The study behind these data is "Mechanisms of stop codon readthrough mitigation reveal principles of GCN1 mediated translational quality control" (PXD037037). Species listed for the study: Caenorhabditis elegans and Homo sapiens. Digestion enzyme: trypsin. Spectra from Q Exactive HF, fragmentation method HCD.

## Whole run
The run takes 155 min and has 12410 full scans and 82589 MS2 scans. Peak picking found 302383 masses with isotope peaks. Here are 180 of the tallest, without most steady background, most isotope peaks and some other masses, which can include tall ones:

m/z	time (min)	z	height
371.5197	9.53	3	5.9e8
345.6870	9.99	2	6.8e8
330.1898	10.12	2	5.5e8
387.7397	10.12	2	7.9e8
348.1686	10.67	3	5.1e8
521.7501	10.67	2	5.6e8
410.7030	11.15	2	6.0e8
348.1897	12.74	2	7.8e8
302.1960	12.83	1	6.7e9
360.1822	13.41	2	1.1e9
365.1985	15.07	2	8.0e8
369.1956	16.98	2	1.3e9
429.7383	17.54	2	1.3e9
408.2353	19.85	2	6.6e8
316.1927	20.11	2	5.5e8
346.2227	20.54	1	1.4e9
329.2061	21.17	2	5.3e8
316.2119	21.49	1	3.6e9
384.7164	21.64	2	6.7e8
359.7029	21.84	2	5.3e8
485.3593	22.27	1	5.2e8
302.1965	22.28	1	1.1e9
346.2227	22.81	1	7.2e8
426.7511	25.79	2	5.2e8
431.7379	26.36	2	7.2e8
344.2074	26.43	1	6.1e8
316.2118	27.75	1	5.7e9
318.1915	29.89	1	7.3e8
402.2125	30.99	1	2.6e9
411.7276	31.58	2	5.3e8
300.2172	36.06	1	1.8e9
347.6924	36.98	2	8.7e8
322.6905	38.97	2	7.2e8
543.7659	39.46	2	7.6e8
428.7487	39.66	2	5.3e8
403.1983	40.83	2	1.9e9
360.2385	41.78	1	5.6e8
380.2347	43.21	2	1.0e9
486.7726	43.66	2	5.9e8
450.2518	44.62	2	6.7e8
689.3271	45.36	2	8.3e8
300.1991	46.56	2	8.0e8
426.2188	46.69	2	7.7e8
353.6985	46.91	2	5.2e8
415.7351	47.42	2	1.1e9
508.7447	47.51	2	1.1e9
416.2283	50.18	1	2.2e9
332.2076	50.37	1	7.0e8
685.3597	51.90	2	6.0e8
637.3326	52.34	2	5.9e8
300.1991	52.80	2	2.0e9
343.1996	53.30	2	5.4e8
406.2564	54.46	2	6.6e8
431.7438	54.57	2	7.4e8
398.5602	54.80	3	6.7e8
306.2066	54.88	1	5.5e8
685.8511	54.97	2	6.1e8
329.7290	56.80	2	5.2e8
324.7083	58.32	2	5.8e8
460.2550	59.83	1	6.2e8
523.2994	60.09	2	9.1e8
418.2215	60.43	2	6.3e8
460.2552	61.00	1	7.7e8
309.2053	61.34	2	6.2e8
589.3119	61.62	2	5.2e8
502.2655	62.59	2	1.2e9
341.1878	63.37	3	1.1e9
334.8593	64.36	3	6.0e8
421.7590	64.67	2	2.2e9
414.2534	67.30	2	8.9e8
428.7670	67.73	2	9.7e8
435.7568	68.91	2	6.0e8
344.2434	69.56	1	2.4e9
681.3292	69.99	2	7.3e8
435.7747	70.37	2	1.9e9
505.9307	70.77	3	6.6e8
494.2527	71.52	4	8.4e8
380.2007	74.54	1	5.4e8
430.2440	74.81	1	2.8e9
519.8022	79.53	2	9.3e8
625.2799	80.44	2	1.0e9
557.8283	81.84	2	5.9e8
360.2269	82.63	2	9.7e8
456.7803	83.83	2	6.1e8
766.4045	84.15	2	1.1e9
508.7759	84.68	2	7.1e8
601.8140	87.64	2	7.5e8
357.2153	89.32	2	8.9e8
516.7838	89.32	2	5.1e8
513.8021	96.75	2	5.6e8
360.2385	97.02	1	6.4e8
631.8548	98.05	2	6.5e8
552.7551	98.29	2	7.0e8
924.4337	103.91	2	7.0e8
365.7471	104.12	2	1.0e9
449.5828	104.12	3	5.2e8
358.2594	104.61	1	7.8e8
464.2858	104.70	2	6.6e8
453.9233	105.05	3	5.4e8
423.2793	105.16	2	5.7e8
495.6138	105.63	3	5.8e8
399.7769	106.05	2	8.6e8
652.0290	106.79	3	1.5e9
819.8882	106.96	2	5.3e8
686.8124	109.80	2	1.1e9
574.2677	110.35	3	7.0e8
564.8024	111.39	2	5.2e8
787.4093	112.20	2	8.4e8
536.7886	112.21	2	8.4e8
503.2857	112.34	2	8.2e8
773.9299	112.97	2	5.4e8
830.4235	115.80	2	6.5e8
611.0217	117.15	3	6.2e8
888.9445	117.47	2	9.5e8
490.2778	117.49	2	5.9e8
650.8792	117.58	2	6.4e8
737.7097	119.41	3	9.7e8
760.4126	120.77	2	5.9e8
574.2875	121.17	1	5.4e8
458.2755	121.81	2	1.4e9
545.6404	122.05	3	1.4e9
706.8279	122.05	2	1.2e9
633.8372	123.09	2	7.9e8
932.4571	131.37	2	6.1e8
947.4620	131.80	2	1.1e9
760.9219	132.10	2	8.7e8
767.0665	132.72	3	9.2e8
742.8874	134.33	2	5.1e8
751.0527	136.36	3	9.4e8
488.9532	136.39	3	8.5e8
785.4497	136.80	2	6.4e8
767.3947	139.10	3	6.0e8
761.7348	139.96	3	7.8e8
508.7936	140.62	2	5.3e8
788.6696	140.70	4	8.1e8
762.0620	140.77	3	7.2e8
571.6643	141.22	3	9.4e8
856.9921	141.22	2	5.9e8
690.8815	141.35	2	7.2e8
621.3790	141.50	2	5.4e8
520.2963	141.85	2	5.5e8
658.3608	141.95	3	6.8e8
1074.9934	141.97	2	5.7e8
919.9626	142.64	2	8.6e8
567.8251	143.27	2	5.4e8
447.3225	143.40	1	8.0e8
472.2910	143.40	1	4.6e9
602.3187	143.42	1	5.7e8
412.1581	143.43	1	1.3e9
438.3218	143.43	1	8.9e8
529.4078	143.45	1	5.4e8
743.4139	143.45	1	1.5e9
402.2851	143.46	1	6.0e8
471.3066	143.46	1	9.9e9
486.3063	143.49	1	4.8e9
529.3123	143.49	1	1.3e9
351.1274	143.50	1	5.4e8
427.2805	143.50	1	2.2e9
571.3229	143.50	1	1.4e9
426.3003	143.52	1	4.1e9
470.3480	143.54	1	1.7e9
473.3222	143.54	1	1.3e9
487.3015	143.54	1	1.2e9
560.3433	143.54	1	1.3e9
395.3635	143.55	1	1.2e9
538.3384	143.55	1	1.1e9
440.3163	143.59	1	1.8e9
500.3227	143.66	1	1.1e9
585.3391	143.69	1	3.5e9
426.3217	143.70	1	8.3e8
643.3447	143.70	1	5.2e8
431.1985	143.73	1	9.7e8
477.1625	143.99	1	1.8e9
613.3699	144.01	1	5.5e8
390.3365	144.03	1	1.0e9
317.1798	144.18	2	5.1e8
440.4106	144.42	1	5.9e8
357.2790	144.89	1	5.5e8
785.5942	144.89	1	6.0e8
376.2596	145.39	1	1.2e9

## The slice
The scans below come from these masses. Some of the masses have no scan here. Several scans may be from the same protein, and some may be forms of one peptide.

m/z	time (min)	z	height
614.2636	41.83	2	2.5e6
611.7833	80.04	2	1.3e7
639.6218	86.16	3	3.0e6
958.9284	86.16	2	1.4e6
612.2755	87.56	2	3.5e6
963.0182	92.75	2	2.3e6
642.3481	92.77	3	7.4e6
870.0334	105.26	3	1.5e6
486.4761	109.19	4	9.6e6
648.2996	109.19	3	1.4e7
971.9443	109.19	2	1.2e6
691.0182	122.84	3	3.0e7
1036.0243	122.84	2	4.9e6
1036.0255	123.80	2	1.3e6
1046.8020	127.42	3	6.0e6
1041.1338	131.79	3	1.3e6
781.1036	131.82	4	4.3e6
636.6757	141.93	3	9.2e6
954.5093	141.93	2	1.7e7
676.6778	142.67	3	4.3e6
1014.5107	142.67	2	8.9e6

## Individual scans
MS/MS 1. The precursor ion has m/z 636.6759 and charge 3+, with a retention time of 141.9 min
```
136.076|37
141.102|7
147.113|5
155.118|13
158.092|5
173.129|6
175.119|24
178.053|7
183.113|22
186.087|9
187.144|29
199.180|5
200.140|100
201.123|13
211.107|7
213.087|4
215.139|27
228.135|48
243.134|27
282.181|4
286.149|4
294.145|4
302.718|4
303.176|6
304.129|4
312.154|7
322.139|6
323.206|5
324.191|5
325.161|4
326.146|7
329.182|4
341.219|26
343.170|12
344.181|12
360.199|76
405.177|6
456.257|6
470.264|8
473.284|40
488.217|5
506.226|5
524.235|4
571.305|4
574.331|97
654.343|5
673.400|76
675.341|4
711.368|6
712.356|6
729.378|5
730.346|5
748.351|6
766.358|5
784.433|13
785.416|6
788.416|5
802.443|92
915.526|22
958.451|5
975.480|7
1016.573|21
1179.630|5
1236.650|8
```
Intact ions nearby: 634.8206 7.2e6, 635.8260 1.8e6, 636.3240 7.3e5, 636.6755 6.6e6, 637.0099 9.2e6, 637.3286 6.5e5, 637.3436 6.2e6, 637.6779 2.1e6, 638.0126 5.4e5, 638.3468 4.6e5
Interpretation: NLLETTGYTIEVTIGQR
Est. probability: 99%
Other contenders: none close
From: RRM domain-containing protein (hrpr-1, Q9NLD1)
What each peak is: 200.14 (a2); 574.33 (y5); 802.44 (y7); 673.40 (y6); 360.20 (y3); 228.14 (b2); 473.28 (y4); 136.08 (immonium Y); 187.14 (internal-TI-CO); 243.13 (internal-LE); 215.14 (internal-TI); 341.22 (b3); 175.12 (y1); 183.11 (internal-VT-H2O); 915.53 (y8); 1016.57 (y9); 201.12 (internal-VT); 784.43 (y7-H2O); 343.17 (y3-NH3); 344.18 (internal-LET); 186.09 (internal-GQ); 470.26 (b4); 1236.65 (y11); 975.48 (b9-H2O); 211.11 (b2-NH3); 712.36 (b7-NH3); 322.14 (internal-TGY); 711.37 (b7-H2O); 303.18 (y2); 456.26 (y4-NH3); 173.13 (internal-VT-CO); 785.42 (y7-NH3); 323.21 (b3-H2O); 654.34 (b6-H2O); 1179.63 (y10); 324.19 (b3-NH3); 729.38 (b7); 158.09 (y1-NH3); 304.13 (internal-TGY-H2O); 286.15 (y2-NH3); 571.31 (b5)

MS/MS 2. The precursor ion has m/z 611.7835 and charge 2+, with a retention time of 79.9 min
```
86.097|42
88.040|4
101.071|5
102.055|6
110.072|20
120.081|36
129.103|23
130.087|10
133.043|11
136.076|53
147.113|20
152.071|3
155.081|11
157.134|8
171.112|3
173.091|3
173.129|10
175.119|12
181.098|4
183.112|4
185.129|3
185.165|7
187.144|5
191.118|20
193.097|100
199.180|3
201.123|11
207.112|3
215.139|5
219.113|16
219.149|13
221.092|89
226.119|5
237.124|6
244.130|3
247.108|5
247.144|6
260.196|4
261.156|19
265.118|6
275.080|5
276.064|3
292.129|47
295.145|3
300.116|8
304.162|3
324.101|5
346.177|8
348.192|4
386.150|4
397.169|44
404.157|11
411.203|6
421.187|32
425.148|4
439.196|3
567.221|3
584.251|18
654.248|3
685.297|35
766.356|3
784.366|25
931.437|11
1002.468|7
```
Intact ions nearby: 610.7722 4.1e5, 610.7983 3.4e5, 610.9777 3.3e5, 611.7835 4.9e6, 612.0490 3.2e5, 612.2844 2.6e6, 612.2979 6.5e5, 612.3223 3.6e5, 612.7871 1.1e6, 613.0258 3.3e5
Interpretation: GYAFVTYC[Carbamidomethyl]NK
Est. probability: 99%
Other contenders: none close
From: RRM domain-containing protein (hrpr-1, Q9NLD1)
What each peak is: 193.10 (a2); 221.09 (b2); 136.08 (immonium Y); 292.13 (b3); 120.08 (immonium F); 685.30 (y5); 421.19 (y3); 784.37 (y6); 129.10 (y1-H2O); 147.11 (y1); 191.12 (internal-AF-CO); 261.16 (y2); 584.25 (y4); 219.11 (internal-AF); 219.15 (internal-FV-CO); 931.44 (y7); 133.04 (immonium C(cam)); 201.12 (internal-VT); 404.16 (y3-NH3); 173.13 (internal-VT-CO); 130.09 (y1-NH3); 1002.47 (y8); 247.14 (internal-FV); 265.12 (internal-TY); 237.12 (internal-TY-CO); 411.20 (a4); 247.11 (internal-TY-H2O); 275.08 (internal-C[Carbamidomethyl]N); 324.10 (internal-YC[Carbamidomethyl]); 425.15 (internal-TYC[Carbamidomethyl]); 183.11 (internal-VT-H2O); 348.19 (internal-FVT); 244.13 (y2-NH3); 567.22 (y4-NH3); 766.36 (y6-H2O); 439.20 (b4)

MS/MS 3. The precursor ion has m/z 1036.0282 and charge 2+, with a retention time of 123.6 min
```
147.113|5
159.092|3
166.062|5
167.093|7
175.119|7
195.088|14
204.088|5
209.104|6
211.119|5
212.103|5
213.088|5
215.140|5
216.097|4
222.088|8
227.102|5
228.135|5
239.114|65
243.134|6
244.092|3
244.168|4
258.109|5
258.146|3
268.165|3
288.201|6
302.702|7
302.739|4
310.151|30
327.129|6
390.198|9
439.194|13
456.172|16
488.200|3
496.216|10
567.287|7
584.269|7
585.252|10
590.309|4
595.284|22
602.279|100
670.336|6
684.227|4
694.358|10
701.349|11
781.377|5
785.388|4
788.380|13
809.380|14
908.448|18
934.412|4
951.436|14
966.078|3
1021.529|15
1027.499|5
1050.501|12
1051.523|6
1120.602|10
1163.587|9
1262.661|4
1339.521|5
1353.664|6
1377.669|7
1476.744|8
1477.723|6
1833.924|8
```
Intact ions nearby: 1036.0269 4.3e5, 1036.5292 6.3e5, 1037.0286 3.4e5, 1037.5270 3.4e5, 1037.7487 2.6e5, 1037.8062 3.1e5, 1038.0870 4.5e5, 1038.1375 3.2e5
Interpretation: THAEGVVDVIVYSVPDNEK
Est. probability: 99%
Other contenders: none close
From: RRM domain-containing protein (hrpr-1, Q9NLD1)
What each peak is: 602.28 (y5); 239.11 (b2); 310.15 (b3); 595.28 (b6); 908.45 (b9); 456.17 (internal-PDNE); 1021.53 (b10); 809.38 (b8); 951.44 (y8); 439.19 (b4); 788.38 (y7); 1050.50 (y9); 701.35 (y6); 496.22 (b5); 694.36 (b7); 585.25 (y5-NH3); 1120.60 (b11); 390.20 (y3); 1163.59 (y10); 1476.74 (y13); 567.29 (a6); 584.27 (y5-H2O); 209.10 (internal-HA); 327.13 (internal-PDN); 147.11 (y1); 258.11 (internal-AEG); 213.09 (internal-PD); 211.12 (a2); 1027.50 (p-NH3 2+); 1262.66 (y11); 934.41 (y8-NH3); 216.10 (internal-NE-CO); 244.09 (internal-NE); 258.15 (y2-H2O); 488.20 (y4-NH3)

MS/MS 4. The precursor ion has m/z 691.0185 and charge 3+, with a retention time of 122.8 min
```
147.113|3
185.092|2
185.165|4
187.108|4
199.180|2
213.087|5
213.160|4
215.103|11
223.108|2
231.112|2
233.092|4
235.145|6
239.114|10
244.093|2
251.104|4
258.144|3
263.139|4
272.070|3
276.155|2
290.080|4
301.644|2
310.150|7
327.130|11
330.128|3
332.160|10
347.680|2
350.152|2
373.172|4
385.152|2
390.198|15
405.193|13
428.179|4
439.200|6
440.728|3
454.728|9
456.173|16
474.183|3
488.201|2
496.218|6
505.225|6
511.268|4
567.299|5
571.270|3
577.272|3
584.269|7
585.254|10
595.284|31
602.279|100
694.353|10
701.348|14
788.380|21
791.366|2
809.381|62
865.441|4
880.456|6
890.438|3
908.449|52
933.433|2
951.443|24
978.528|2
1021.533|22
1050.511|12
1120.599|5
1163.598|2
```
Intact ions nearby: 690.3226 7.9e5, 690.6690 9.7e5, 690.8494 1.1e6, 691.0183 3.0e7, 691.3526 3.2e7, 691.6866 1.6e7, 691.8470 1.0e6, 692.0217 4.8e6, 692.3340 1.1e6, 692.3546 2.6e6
The same neutral mass as scan 3, at another charge. The peaks in common include that scan's y1, y3, y5, y6, y7, y8, y9 and y10.
Interpretation: THAEGVVDVIVYSVPDNEK
Est. probability: 99%
Other contenders: none close
From: RRM domain-containing protein (hrpr-1, Q9NLD1)
What each peak is: 602.28 (y5); 809.38 (b8); 908.45 (b9); 595.28 (b6); 951.44 (y8); 1021.53 (b10); 788.38 (y7); 456.17 (internal-PDNE); 390.20 (y3); 701.35 (y6); 405.19 (b8 2+); 1050.51 (y9); 327.13 (internal-PDN); 215.10 (internal-VD); 585.25 (y5-NH3); 694.35 (b7); 239.11 (b2); 454.73 (b9 2+); 584.27 (y5-H2O); 310.15 (b3); 235.15 (internal-VY-CO); 505.23 (y4); 880.46 (a9); 496.22 (b5); 1120.60 (b11); 213.09 (internal-PD); 263.14 (internal-VY); 373.17 (y3-NH3); 185.17 (internal-VI-CO); 511.27 (b10 2+); 187.11 (internal-SV); 213.16 (internal-VI); 233.09 (internal-YS-H2O); 251.10 (internal-YS); 890.44 (b9-H2O); 147.11 (y1); 577.27 (b6-H2O); 258.14 (y2-H2O); 276.16 (y2); 244.09 (internal-NE); 301.64 (y5 2+); 933.43 (y8-H2O); 488.20 (y4-NH3); 347.68 (b7 2+); 791.37 (b8-H2O); 1163.60 (y10); 223.11 (internal-YS-CO); 185.09 (internal-PD-CO)

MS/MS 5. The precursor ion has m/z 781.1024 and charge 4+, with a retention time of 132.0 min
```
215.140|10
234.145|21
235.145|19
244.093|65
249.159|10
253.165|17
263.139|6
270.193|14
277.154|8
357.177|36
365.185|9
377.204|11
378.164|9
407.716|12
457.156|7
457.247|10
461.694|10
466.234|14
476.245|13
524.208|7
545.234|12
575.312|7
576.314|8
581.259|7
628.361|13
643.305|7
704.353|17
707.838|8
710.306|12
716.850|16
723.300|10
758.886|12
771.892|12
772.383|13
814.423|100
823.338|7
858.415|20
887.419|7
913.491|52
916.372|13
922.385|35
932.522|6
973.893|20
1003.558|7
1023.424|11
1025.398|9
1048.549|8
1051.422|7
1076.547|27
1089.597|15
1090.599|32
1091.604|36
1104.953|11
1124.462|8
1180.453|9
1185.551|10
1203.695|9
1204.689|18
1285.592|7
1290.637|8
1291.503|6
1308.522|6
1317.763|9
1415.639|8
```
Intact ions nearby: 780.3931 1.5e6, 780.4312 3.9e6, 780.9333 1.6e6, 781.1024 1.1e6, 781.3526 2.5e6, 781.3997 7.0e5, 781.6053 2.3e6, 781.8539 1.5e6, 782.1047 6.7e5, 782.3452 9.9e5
Interpretation: IRPFNADVYVDWAEHQEEPDEDTMSK
Est. probability: 99%
Other contenders: none close
From: RRM domain-containing protein (hrpr-1, Q9NLD1)
What each peak is: 814.42 (b7); 913.49 (b8); 922.39 (y8); 1076.55 (b9); 234.15 (y2); 973.89 (y16 2+); 235.15 (internal-VY-CO); 253.17 (b2-NH3); 466.23 (y4); 270.19 (b2); 916.37 (y15 2+); 628.36 (b5); 710.31 (y6); 407.72 (b7 2+); 545.23 (internal-PFNAD); 1023.42 (y17 2+); 1104.95 (y18 2+); 461.69 (y8 2+); 457.25 (b8 2+); 723.30 (y12 2+); 1180.45 (y10); 378.16 (internal-DVY); 365.19 (y3); 1290.64 (b11); 581.26 (y5); 457.16 (internal-PDED); 823.34 (y14 2+); 524.21 (internal-EHQE); 1051.42 (y9); 1308.52 (y11); 1291.50 (y11-NH3); 263.14 (internal-VY)

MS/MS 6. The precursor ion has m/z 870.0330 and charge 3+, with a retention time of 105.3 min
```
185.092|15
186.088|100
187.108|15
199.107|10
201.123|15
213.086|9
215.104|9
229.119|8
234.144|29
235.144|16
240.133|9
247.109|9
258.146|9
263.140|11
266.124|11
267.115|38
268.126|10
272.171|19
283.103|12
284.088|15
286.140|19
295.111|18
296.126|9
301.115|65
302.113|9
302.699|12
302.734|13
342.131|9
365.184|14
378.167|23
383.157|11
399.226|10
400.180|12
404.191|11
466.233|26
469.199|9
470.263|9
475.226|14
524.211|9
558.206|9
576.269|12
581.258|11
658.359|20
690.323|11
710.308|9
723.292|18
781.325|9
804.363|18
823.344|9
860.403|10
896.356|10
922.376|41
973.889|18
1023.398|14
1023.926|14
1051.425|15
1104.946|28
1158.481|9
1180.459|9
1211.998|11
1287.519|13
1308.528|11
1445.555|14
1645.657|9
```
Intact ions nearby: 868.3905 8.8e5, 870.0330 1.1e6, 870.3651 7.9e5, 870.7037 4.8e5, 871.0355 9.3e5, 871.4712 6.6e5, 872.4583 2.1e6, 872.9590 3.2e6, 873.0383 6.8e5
Relative to scan 5, this peptide measures about 513.30 Da lighter. The peaks in common include scan 5's y8, y9, y10, y11, y12 2+, y14 2+, y16 2+ and y18 2+. Moved by the same mass: scan 5's b7 to 301.12 (b3 here), b8 to 400.18 (b4 here).
Interpretation: NADVYVDWAEHQEEPDEDTMSK
Est. probability: 99%
Other contenders: none close
From: RRM domain-containing protein (hrpr-1, Q9NLD1)
What each peak is: 186.09 (b2); 301.12 (b3); 922.38 (y8); 234.14 (y2); 1104.95 (y18 2+); 466.23 (y4); 378.17 (internal-DVY); 286.14 (internal-ADV); 973.89 (y16 2+); 723.29 (y12 2+); 235.14 (internal-VY-CO); 187.11 (internal-DV-CO); 185.09 (internal-PD-CO); 284.09 (b3-NH3); 1051.43 (y9); 365.18 (y3); 400.18 (b4); 283.10 (b3-H2O); 266.12 (internal-HQ); 581.26 (y5); 1308.53 (y11); 263.14 (internal-VY); 1212.00 (y20 2+); 383.16 (b4-NH3); 710.31 (y6); 823.34 (y14 2+); 524.21 (internal-EHQE); 558.21 (internal-PDEDT); 342.13 (internal-EPD); 1645.66 (y14); 1180.46 (y10); 213.09 (internal-PD); 302.11 (internal-DW); 215.10 (internal-DV)

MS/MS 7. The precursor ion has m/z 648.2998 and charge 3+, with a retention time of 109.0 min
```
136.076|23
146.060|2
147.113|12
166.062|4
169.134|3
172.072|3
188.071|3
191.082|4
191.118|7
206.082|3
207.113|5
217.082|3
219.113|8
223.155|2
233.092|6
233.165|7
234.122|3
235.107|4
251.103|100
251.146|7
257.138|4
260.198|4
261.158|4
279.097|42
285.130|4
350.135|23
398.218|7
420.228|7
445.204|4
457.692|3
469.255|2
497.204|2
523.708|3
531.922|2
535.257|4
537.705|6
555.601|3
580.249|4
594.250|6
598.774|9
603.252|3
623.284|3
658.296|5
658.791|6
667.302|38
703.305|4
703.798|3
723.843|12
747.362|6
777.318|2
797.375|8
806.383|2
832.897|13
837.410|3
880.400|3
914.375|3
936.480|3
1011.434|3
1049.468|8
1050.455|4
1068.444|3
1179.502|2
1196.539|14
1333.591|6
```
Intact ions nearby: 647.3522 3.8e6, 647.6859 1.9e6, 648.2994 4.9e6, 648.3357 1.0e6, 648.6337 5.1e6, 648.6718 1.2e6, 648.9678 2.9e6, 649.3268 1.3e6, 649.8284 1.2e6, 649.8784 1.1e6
Interpretation: DYAFIHFNERDDC[Carbamidomethyl]LK
Est. probability: 99%
Other contenders: none close
From: RRM domain-containing protein (hrpr-1, Q9NLD1)
What each peak is: 251.10 (a2); 279.10 (b2); 667.30 (y10 2+); 350.14 (b3); 136.08 (immonium Y); 1196.54 (y9); 832.90 (y13 2+); 147.11 (y1); 723.84 (y11 2+); 598.77 (y9 2+); 797.38 (y12 2+); 219.11 (internal-AF); 1049.47 (y8); 191.12 (internal-AF-CO); 398.22 (internal-FIH); 233.17 (internal-FI-CO); 420.23 (y3); 658.79 (y10-NH3 2+); 1333.59 (y10); 207.11 (internal-YA-CO); 658.30 (y10-H2O 2+); 235.11 (internal-YA); 260.20 (y2); 261.16 (internal-FI); 535.26 (y4); 555.60 (y13 3+); 531.92 (y12 3+); 469.26 (internal-AFIH); 1179.50 (y9-NH3); 497.20 (b4); 806.38 (y6)

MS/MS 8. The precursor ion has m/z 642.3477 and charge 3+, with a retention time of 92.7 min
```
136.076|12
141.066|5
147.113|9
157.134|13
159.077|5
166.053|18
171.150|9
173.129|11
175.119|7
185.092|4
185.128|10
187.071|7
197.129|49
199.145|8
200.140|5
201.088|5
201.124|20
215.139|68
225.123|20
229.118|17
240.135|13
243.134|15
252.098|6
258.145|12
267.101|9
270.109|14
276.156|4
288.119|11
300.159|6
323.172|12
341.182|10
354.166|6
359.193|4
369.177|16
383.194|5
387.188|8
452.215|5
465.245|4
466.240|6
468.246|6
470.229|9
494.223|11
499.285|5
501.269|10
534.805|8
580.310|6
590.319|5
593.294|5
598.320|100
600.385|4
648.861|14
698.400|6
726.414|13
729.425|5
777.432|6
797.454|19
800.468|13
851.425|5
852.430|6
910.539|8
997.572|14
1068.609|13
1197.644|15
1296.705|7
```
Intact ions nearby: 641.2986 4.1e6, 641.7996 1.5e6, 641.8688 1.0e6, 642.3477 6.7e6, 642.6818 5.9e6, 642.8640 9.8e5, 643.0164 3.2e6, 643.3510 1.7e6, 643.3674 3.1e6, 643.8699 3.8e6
Interpretation: ELEGTVVEASLAKPPQEK
Est. probability: 99%
Other contenders: none close
From: RRM domain-containing protein (hrpr-1, Q9NLD1)
What each peak is: 598.32 (y5); 215.14 (a2); 225.12 (b2-H2O); 201.12 (internal-TV); 797.45 (y7); 229.12 (internal-VE); 243.13 (b2); 1197.64 (y11); 997.57 (y9); 270.11 (internal-EGT-H2O); 648.86 (y12 2+); 726.41 (y6); 1068.61 (y10); 157.13 (internal-LA-CO); 323.17 (internal-PPQ); 258.15 (y2-H2O); 288.12 (internal-EGT); 173.13 (internal-TV-CO); 185.13 (internal-LA); 501.27 (y4); 147.11 (y1); 171.15 (internal-VV-CO); 910.54 (y8); 534.81 (y10 2+); 199.15 (internal-VV); 387.19 (y3-NH3); 187.07 (internal-EG); 1296.71 (y12); 300.16 (internal-LEG); 777.43 (y15 2+); 698.40 (y13 2+); 580.31 (y5-H2O); 354.17 (b3-H2O); 452.22 (internal-PPQE); 200.14 (internal-AK); 499.29 (y9 2+); 141.07 (internal-GT-H2O); 159.08 (internal-GT); 590.32 (y11-H2O 2+); 201.09 (internal-EA); 276.16 (y2)

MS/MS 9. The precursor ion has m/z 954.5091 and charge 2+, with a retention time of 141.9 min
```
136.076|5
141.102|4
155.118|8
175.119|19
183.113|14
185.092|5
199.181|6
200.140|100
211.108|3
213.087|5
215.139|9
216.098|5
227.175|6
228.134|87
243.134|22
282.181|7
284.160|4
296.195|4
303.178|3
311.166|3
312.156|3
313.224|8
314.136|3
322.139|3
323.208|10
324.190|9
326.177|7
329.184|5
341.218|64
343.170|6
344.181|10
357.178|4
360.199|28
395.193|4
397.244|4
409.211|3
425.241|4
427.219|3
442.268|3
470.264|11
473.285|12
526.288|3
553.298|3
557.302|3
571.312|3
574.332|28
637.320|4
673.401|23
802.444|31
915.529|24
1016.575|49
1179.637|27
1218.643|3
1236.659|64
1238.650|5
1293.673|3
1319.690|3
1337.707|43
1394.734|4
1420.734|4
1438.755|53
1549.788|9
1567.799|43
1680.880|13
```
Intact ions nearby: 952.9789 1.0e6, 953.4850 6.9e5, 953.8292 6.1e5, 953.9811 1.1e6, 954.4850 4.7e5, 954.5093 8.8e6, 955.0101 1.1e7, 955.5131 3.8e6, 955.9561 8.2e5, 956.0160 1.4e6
The same neutral mass as scan 1, in a different charge state and at about the same time. The peaks in common include that scan's y4, y5, y6, y7, y8, y9, y10 and y11.
Interpretation: NLLETTGYTIEVTIGQR
Est. probability: 99%
Other contenders: none close
From: RRM domain-containing protein (hrpr-1, Q9NLD1)
What each peak is: 200.14 (a2); 228.13 (b2); 1236.66 (y11); 341.22 (b3); 1438.76 (y13); 1016.58 (y9); 1337.71 (y12); 1567.80 (y14); 802.44 (y7); 360.20 (y3); 574.33 (y5); 1179.64 (y10); 915.53 (y8); 673.40 (y6); 243.13 (internal-LE); 175.12 (y1); 1680.88 (y15); 473.29 (y4); 470.26 (b4); 344.18 (internal-LET); 323.21 (b3-H2O); 324.19 (b3-NH3); 1549.79 (y14-H2O); 215.14 (internal-TI); 313.22 (a3); 343.17 (y3-NH3); 199.18 (internal-LL-CO); 227.18 (internal-LL); 136.08 (immonium Y); 1420.73 (y13-H2O); 322.14 (internal-TGY); 1319.69 (y12-H2O); 571.31 (b5); 557.30 (y5-NH3); 1218.64 (y11-H2O); 442.27 (a4); 553.30 (b5-H2O); 211.11 (b2-NH3); 303.18 (y2)

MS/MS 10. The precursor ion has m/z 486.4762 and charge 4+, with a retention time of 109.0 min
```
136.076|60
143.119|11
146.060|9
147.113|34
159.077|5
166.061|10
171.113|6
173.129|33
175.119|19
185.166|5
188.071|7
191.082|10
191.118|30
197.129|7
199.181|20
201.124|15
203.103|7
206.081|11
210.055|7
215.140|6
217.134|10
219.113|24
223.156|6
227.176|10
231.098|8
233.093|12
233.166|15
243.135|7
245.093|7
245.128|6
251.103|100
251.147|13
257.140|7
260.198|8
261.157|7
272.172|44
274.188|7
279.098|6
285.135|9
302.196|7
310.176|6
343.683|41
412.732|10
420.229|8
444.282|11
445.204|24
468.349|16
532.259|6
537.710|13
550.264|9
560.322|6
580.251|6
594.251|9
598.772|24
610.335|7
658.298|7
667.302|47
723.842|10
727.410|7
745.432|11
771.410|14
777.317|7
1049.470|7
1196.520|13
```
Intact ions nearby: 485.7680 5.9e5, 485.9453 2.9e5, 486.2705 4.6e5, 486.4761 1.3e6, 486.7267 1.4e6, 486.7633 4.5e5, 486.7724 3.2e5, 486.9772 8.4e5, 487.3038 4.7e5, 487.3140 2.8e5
The same neutral mass as scan 7, at another charge and at about the same time. Shared peaks include scan 7's b2, y1, y2, y3, y8, y9 2+, y10 2+ and y11 2+.
Interpretation: DYAFIHFNERDDC[Carbamidomethyl]LK
Est. probability: 99%
Other contenders: none close
From: RRM domain-containing protein (hrpr-1, Q9NLD1)
What each peak is: 251.10 (a2); 136.08 (immonium Y); 667.30 (y10 2+); 147.11 (y1); 598.77 (y9 2+); 445.20 (y10 3+); 723.84 (y11 2+); 260.20 (y2); 420.23 (y3); 658.30 (y10-H2O 2+); 1049.47 (y8); 279.10 (b2)

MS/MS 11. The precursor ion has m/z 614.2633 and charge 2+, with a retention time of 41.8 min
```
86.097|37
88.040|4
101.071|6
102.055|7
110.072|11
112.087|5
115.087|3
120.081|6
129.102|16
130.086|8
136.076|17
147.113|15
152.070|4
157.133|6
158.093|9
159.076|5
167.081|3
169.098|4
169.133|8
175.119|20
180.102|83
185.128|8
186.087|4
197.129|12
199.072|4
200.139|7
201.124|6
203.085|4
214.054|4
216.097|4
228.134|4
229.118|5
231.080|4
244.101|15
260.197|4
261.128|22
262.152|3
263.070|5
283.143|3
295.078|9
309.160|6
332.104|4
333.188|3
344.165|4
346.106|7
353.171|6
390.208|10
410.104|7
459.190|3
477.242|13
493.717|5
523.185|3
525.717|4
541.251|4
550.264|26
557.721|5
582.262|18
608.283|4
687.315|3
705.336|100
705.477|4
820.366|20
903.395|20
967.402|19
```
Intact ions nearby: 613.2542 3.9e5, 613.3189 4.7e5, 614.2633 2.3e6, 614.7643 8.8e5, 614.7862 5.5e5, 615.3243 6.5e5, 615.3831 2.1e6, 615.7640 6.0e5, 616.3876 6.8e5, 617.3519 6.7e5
Interpretation: LM[Oxidation]M[Oxidation]DPMSGASR
Est. probability: 99%
Other contenders: none close
From: RRM domain-containing protein (hrpr-1, Q9NLD1)
What each peak is: 705.34 (y7); 86.10 (immonium L/I); 261.13 (b2); 820.37 (y8); 903.40 (y9-CH4SO); 175.12 (y1); 967.40 (y9); 582.26 (p-CH4SO 2+); 477.24 (y5); 197.13 (b2-CH4SO); 390.21 (y4); 158.09 (y1-NH3); 295.08 (internal-M[Oxidation]M[Oxidation]); 410.10 (internal-M[Oxidation]M[Oxidation]D); 353.17 (y7 2+); 112.09 (immonium R-NH3); 263.07 (internal-M[Oxidation]D); 557.72 (y10 2+); 159.08 (internal-AS); 344.17 (y7-H2O 2+); 608.28 (y6); 216.10 (internal-SGA); 88.04 (immonium D); 333.19 (y3); 523.19 (b4); 459.19 (b4-CH4SO); 262.15 (y2)

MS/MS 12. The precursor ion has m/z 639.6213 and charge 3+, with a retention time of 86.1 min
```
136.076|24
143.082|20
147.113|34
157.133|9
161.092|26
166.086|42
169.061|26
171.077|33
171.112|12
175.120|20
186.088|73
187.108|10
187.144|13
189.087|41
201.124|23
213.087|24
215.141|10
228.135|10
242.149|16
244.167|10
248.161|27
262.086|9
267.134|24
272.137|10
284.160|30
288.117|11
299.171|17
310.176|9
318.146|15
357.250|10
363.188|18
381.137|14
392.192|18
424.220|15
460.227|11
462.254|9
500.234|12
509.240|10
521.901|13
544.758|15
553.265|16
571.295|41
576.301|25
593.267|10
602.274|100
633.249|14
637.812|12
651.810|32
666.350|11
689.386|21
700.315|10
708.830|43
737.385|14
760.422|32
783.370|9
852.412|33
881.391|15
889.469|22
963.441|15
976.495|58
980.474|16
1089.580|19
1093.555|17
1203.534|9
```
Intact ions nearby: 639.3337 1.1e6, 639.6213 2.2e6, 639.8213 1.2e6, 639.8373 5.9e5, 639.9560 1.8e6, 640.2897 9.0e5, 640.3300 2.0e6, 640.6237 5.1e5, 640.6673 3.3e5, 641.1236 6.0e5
Interpretation: RDNGKPDFSADVNM[Oxidation]STF
Est. probability: 99%
Other contenders: none close
From: RRM domain-containing protein (hrpr-1, Q9NLD1)
What each peak is: 602.27 (b11 2+); 708.83 (b13 2+); 166.09 (y1); 571.30 (b5); 651.81 (b12 2+); 267.13 (y2); 392.19 (b7 2+); 544.76 (b10 2+); 633.25 (internal-PDFSAD); 500.23 (b9-H2O 2+); 593.27 (b11-H2O 2+); 272.14 (b2); 509.24 (b9 2+); 700.32 (b13-NH3 2+); 1203.53 (b11); 783.37 (b7)

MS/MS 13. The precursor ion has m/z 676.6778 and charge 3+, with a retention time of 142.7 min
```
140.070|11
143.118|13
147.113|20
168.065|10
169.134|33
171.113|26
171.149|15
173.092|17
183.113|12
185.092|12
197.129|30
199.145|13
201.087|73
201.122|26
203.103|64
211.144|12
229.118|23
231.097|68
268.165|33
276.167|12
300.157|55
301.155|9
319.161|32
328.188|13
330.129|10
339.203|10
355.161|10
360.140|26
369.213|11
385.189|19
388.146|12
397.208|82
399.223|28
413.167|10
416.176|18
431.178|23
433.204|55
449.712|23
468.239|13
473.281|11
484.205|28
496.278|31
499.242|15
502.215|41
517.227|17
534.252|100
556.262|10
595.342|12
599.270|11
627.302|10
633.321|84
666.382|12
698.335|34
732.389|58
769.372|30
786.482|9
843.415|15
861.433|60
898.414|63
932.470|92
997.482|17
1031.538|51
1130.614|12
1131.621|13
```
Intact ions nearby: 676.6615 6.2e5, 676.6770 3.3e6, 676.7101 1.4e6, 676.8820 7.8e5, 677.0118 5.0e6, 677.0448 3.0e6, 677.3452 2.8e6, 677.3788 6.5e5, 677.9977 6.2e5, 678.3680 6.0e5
Interpretation: TEEAAPVAEVVAEVVTNGDK
Est. probability: 99%
Other contenders: none close
From: RRM domain-containing protein (hrpr-1, Q9NLD1)
What each peak is: 534.25 (y5); 932.47 (y9); 633.32 (y6); 397.21 (internal-PVAE); 201.09 (internal-EA); 231.10 (b2); 203.10 (a2); 898.41 (b9); 861.43 (y8); 732.39 (y7); 433.20 (y4); 300.16 (internal-VAE); 1031.54 (y10); 502.22 (b5); 698.34 (b7); 268.17 (internal-APV); 169.13 (internal-PV-CO); 319.16 (y3); 496.28 (internal-PVAEV); 769.37 (b8); 197.13 (internal-PV); 484.21 (b5-H2O); 399.22 (internal-VAEV); 171.11 (internal-VA); 201.12 (internal-VT); 360.14 (b3); 229.12 (internal-EV); 431.18 (b4); 147.11 (y1); 416.18 (y4-NH3); 997.48 (b10); 173.09 (internal-EA-CO); 517.23 (y5-NH3); 171.15 (internal-VV-CO); 843.42 (y8-H2O); 328.19 (internal-EVV); 143.12 (internal-VA-CO); 199.15 (internal-VV); 1131.62 (y11 isotope); 183.11 (internal-VT-H2O); 1130.61 (y11); 388.15 (internal-TNGD); 595.34 (internal-PVAEVV); 599.27 (b6); 339.20 (internal-AAPV); 413.17 (b4-H2O); 330.13 (internal-EEA)

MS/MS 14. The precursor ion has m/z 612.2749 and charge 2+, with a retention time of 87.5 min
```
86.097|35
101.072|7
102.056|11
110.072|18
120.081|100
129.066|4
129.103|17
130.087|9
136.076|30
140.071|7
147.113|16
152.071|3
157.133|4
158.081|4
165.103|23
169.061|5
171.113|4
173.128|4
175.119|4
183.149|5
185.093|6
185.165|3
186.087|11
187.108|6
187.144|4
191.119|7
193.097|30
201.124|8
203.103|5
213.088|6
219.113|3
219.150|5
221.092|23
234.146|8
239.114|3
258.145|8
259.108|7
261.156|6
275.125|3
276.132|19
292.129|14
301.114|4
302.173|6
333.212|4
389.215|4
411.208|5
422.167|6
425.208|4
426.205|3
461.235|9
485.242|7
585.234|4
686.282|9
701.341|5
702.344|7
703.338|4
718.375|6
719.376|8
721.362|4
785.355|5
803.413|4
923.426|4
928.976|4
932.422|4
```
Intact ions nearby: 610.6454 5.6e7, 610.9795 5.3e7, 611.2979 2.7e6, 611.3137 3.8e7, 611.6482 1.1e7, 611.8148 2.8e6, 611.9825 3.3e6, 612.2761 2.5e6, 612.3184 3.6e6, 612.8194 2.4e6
Relative to scan 2, this peptide measures about 0.98 Da heavier. The peaks in common include scan 2's b2, b3 and y1. Moved by the same mass: scan 2's y3 to 422.17, y4 to 585.23, y5 to 686.28, y6 to 785.36, y7 to 932.42.
Interpretation: GYAFVTYC[Carbamidomethyl]N[Deamidated]K
Est. probability: 98%
Other contenders: none close
From: RRM domain-containing protein (hrpr-1, Q9NLD1)
What each peak is: 120.08 (immonium F); 136.08 (immonium Y); 193.10 (a2); 221.09 (b2); 129.10 (y1-H2O); 147.11 (y1); 292.13 (b3); 686.28 (y5); 130.09 (y1-NH3); 201.12 (internal-VT); 191.12 (internal-AF-CO); 422.17 (y3); 785.36 (y6); 585.23 (y4); 932.42 (y7); 173.13 (internal-VT-CO); 219.11 (internal-AF)

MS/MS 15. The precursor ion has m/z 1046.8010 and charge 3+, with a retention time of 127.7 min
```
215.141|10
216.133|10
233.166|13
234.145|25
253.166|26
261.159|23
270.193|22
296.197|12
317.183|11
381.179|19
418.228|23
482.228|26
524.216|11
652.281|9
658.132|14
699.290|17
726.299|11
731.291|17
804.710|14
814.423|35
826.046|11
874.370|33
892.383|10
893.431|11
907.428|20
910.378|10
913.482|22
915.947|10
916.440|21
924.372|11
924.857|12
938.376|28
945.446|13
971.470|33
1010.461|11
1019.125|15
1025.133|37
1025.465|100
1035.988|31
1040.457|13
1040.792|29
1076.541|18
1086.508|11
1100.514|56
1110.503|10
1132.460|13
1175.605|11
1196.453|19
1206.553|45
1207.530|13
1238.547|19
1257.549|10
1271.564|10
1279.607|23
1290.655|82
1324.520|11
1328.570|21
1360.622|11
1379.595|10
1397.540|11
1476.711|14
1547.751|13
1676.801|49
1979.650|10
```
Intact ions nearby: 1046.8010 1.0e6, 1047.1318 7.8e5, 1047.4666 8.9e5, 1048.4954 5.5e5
Interpretation: IRPFNADVYVDWAEHQEEPDEDTM[Oxidation]SK picked at isotope +1
Est. probability: 99%
Other contenders: none close
From: RRM domain-containing protein (hrpr-1, Q9NLD1)
What each peak is: 1025.47 (p-CH4SO 3+ isotope); 1290.66 (b11); 1100.51 (b18 2+); 1676.80 (b14); 1206.55 (b20 2+); 1025.13 (p-CH4SO 3+); 814.42 (b7); 971.47 (b16 2+); 1035.99 (b17 2+); 1040.79 (p-NH3 3+); 938.38 (y8); 482.23 (y4); 253.17 (b2-NH3); 234.15 (y2); 418.23 (y4-CH4SO); 270.19 (b2); 913.48 (b8); 1328.57 (b22 2+); 907.43 (b15 2+); 1196.45 (y10); 381.18 (y3); 1076.54 (b9); 731.29 (y12 2+); 699.29 (y12-CH4SO 2+); 1476.71 (b12); 1547.75 (b13); 1132.46 (y10-CH4SO); 1040.46 (p-H2O 3+); 1175.61 (b10); 1324.52 (y11); 924.37 (y15 2+); 726.30 (y6); 317.18 (y3-CH4SO); 216.13 (y2-H2O)

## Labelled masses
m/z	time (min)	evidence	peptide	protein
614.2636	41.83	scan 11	LM[Oxidation]M[Oxidation]DPMSGASR	hrpr-1
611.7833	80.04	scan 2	GYAFVTYC[Carbamidomethyl]NK	hrpr-1
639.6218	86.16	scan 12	RDNGKPDFSADVNM[Oxidation]STF	hrpr-1
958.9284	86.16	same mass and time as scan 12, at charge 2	RDNGKPDFSADVNM[Oxidation]STF	hrpr-1
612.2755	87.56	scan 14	GYAFVTYC[Carbamidomethyl]N[Deamidated]K	hrpr-1
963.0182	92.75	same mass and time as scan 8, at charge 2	ELEGTVVEASLAKPPQEK	hrpr-1
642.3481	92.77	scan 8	ELEGTVVEASLAKPPQEK	hrpr-1
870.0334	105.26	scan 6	NADVYVDWAEHQEEPDEDTMSK	hrpr-1
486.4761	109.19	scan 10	DYAFIHFNERDDC[Carbamidomethyl]LK	hrpr-1
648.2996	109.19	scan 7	DYAFIHFNERDDC[Carbamidomethyl]LK	hrpr-1
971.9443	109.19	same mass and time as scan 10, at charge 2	DYAFIHFNERDDC[Carbamidomethyl]LK	hrpr-1
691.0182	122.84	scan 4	THAEGVVDVIVYSVPDNEK	hrpr-1
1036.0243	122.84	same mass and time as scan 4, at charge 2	THAEGVVDVIVYSVPDNEK	hrpr-1
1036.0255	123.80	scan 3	THAEGVVDVIVYSVPDNEK	hrpr-1
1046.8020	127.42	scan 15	IRPFNADVYVDWAEHQEEPDEDTM[Oxidation]SK picked at isotope +1	hrpr-1
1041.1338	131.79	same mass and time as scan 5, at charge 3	IRPFNADVYVDWAEHQEEPDEDTMSK	hrpr-1
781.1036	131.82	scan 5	IRPFNADVYVDWAEHQEEPDEDTMSK	hrpr-1
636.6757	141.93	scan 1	NLLETTGYTIEVTIGQR	hrpr-1
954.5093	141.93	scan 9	NLLETTGYTIEVTIGQR	hrpr-1
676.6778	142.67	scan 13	TEEAAPVAEVVAEVVTNGDK	hrpr-1
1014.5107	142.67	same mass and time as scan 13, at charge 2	TEEAAPVAEVVAEVVTNGDK	hrpr-1

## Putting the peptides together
- Scans 1, 2, 3, 4, 5, 6, 7, 8, 9, 10, 11, 12, 13, 14 and 15: 10 peptides of RRM domain-containing protein (hrpr-1, Q9NLD1). These scans cover residues 22-41, 163-179, 231-251, 303-321, 350-375, 411-425, 434-451 and 595-611 of its 611 residues.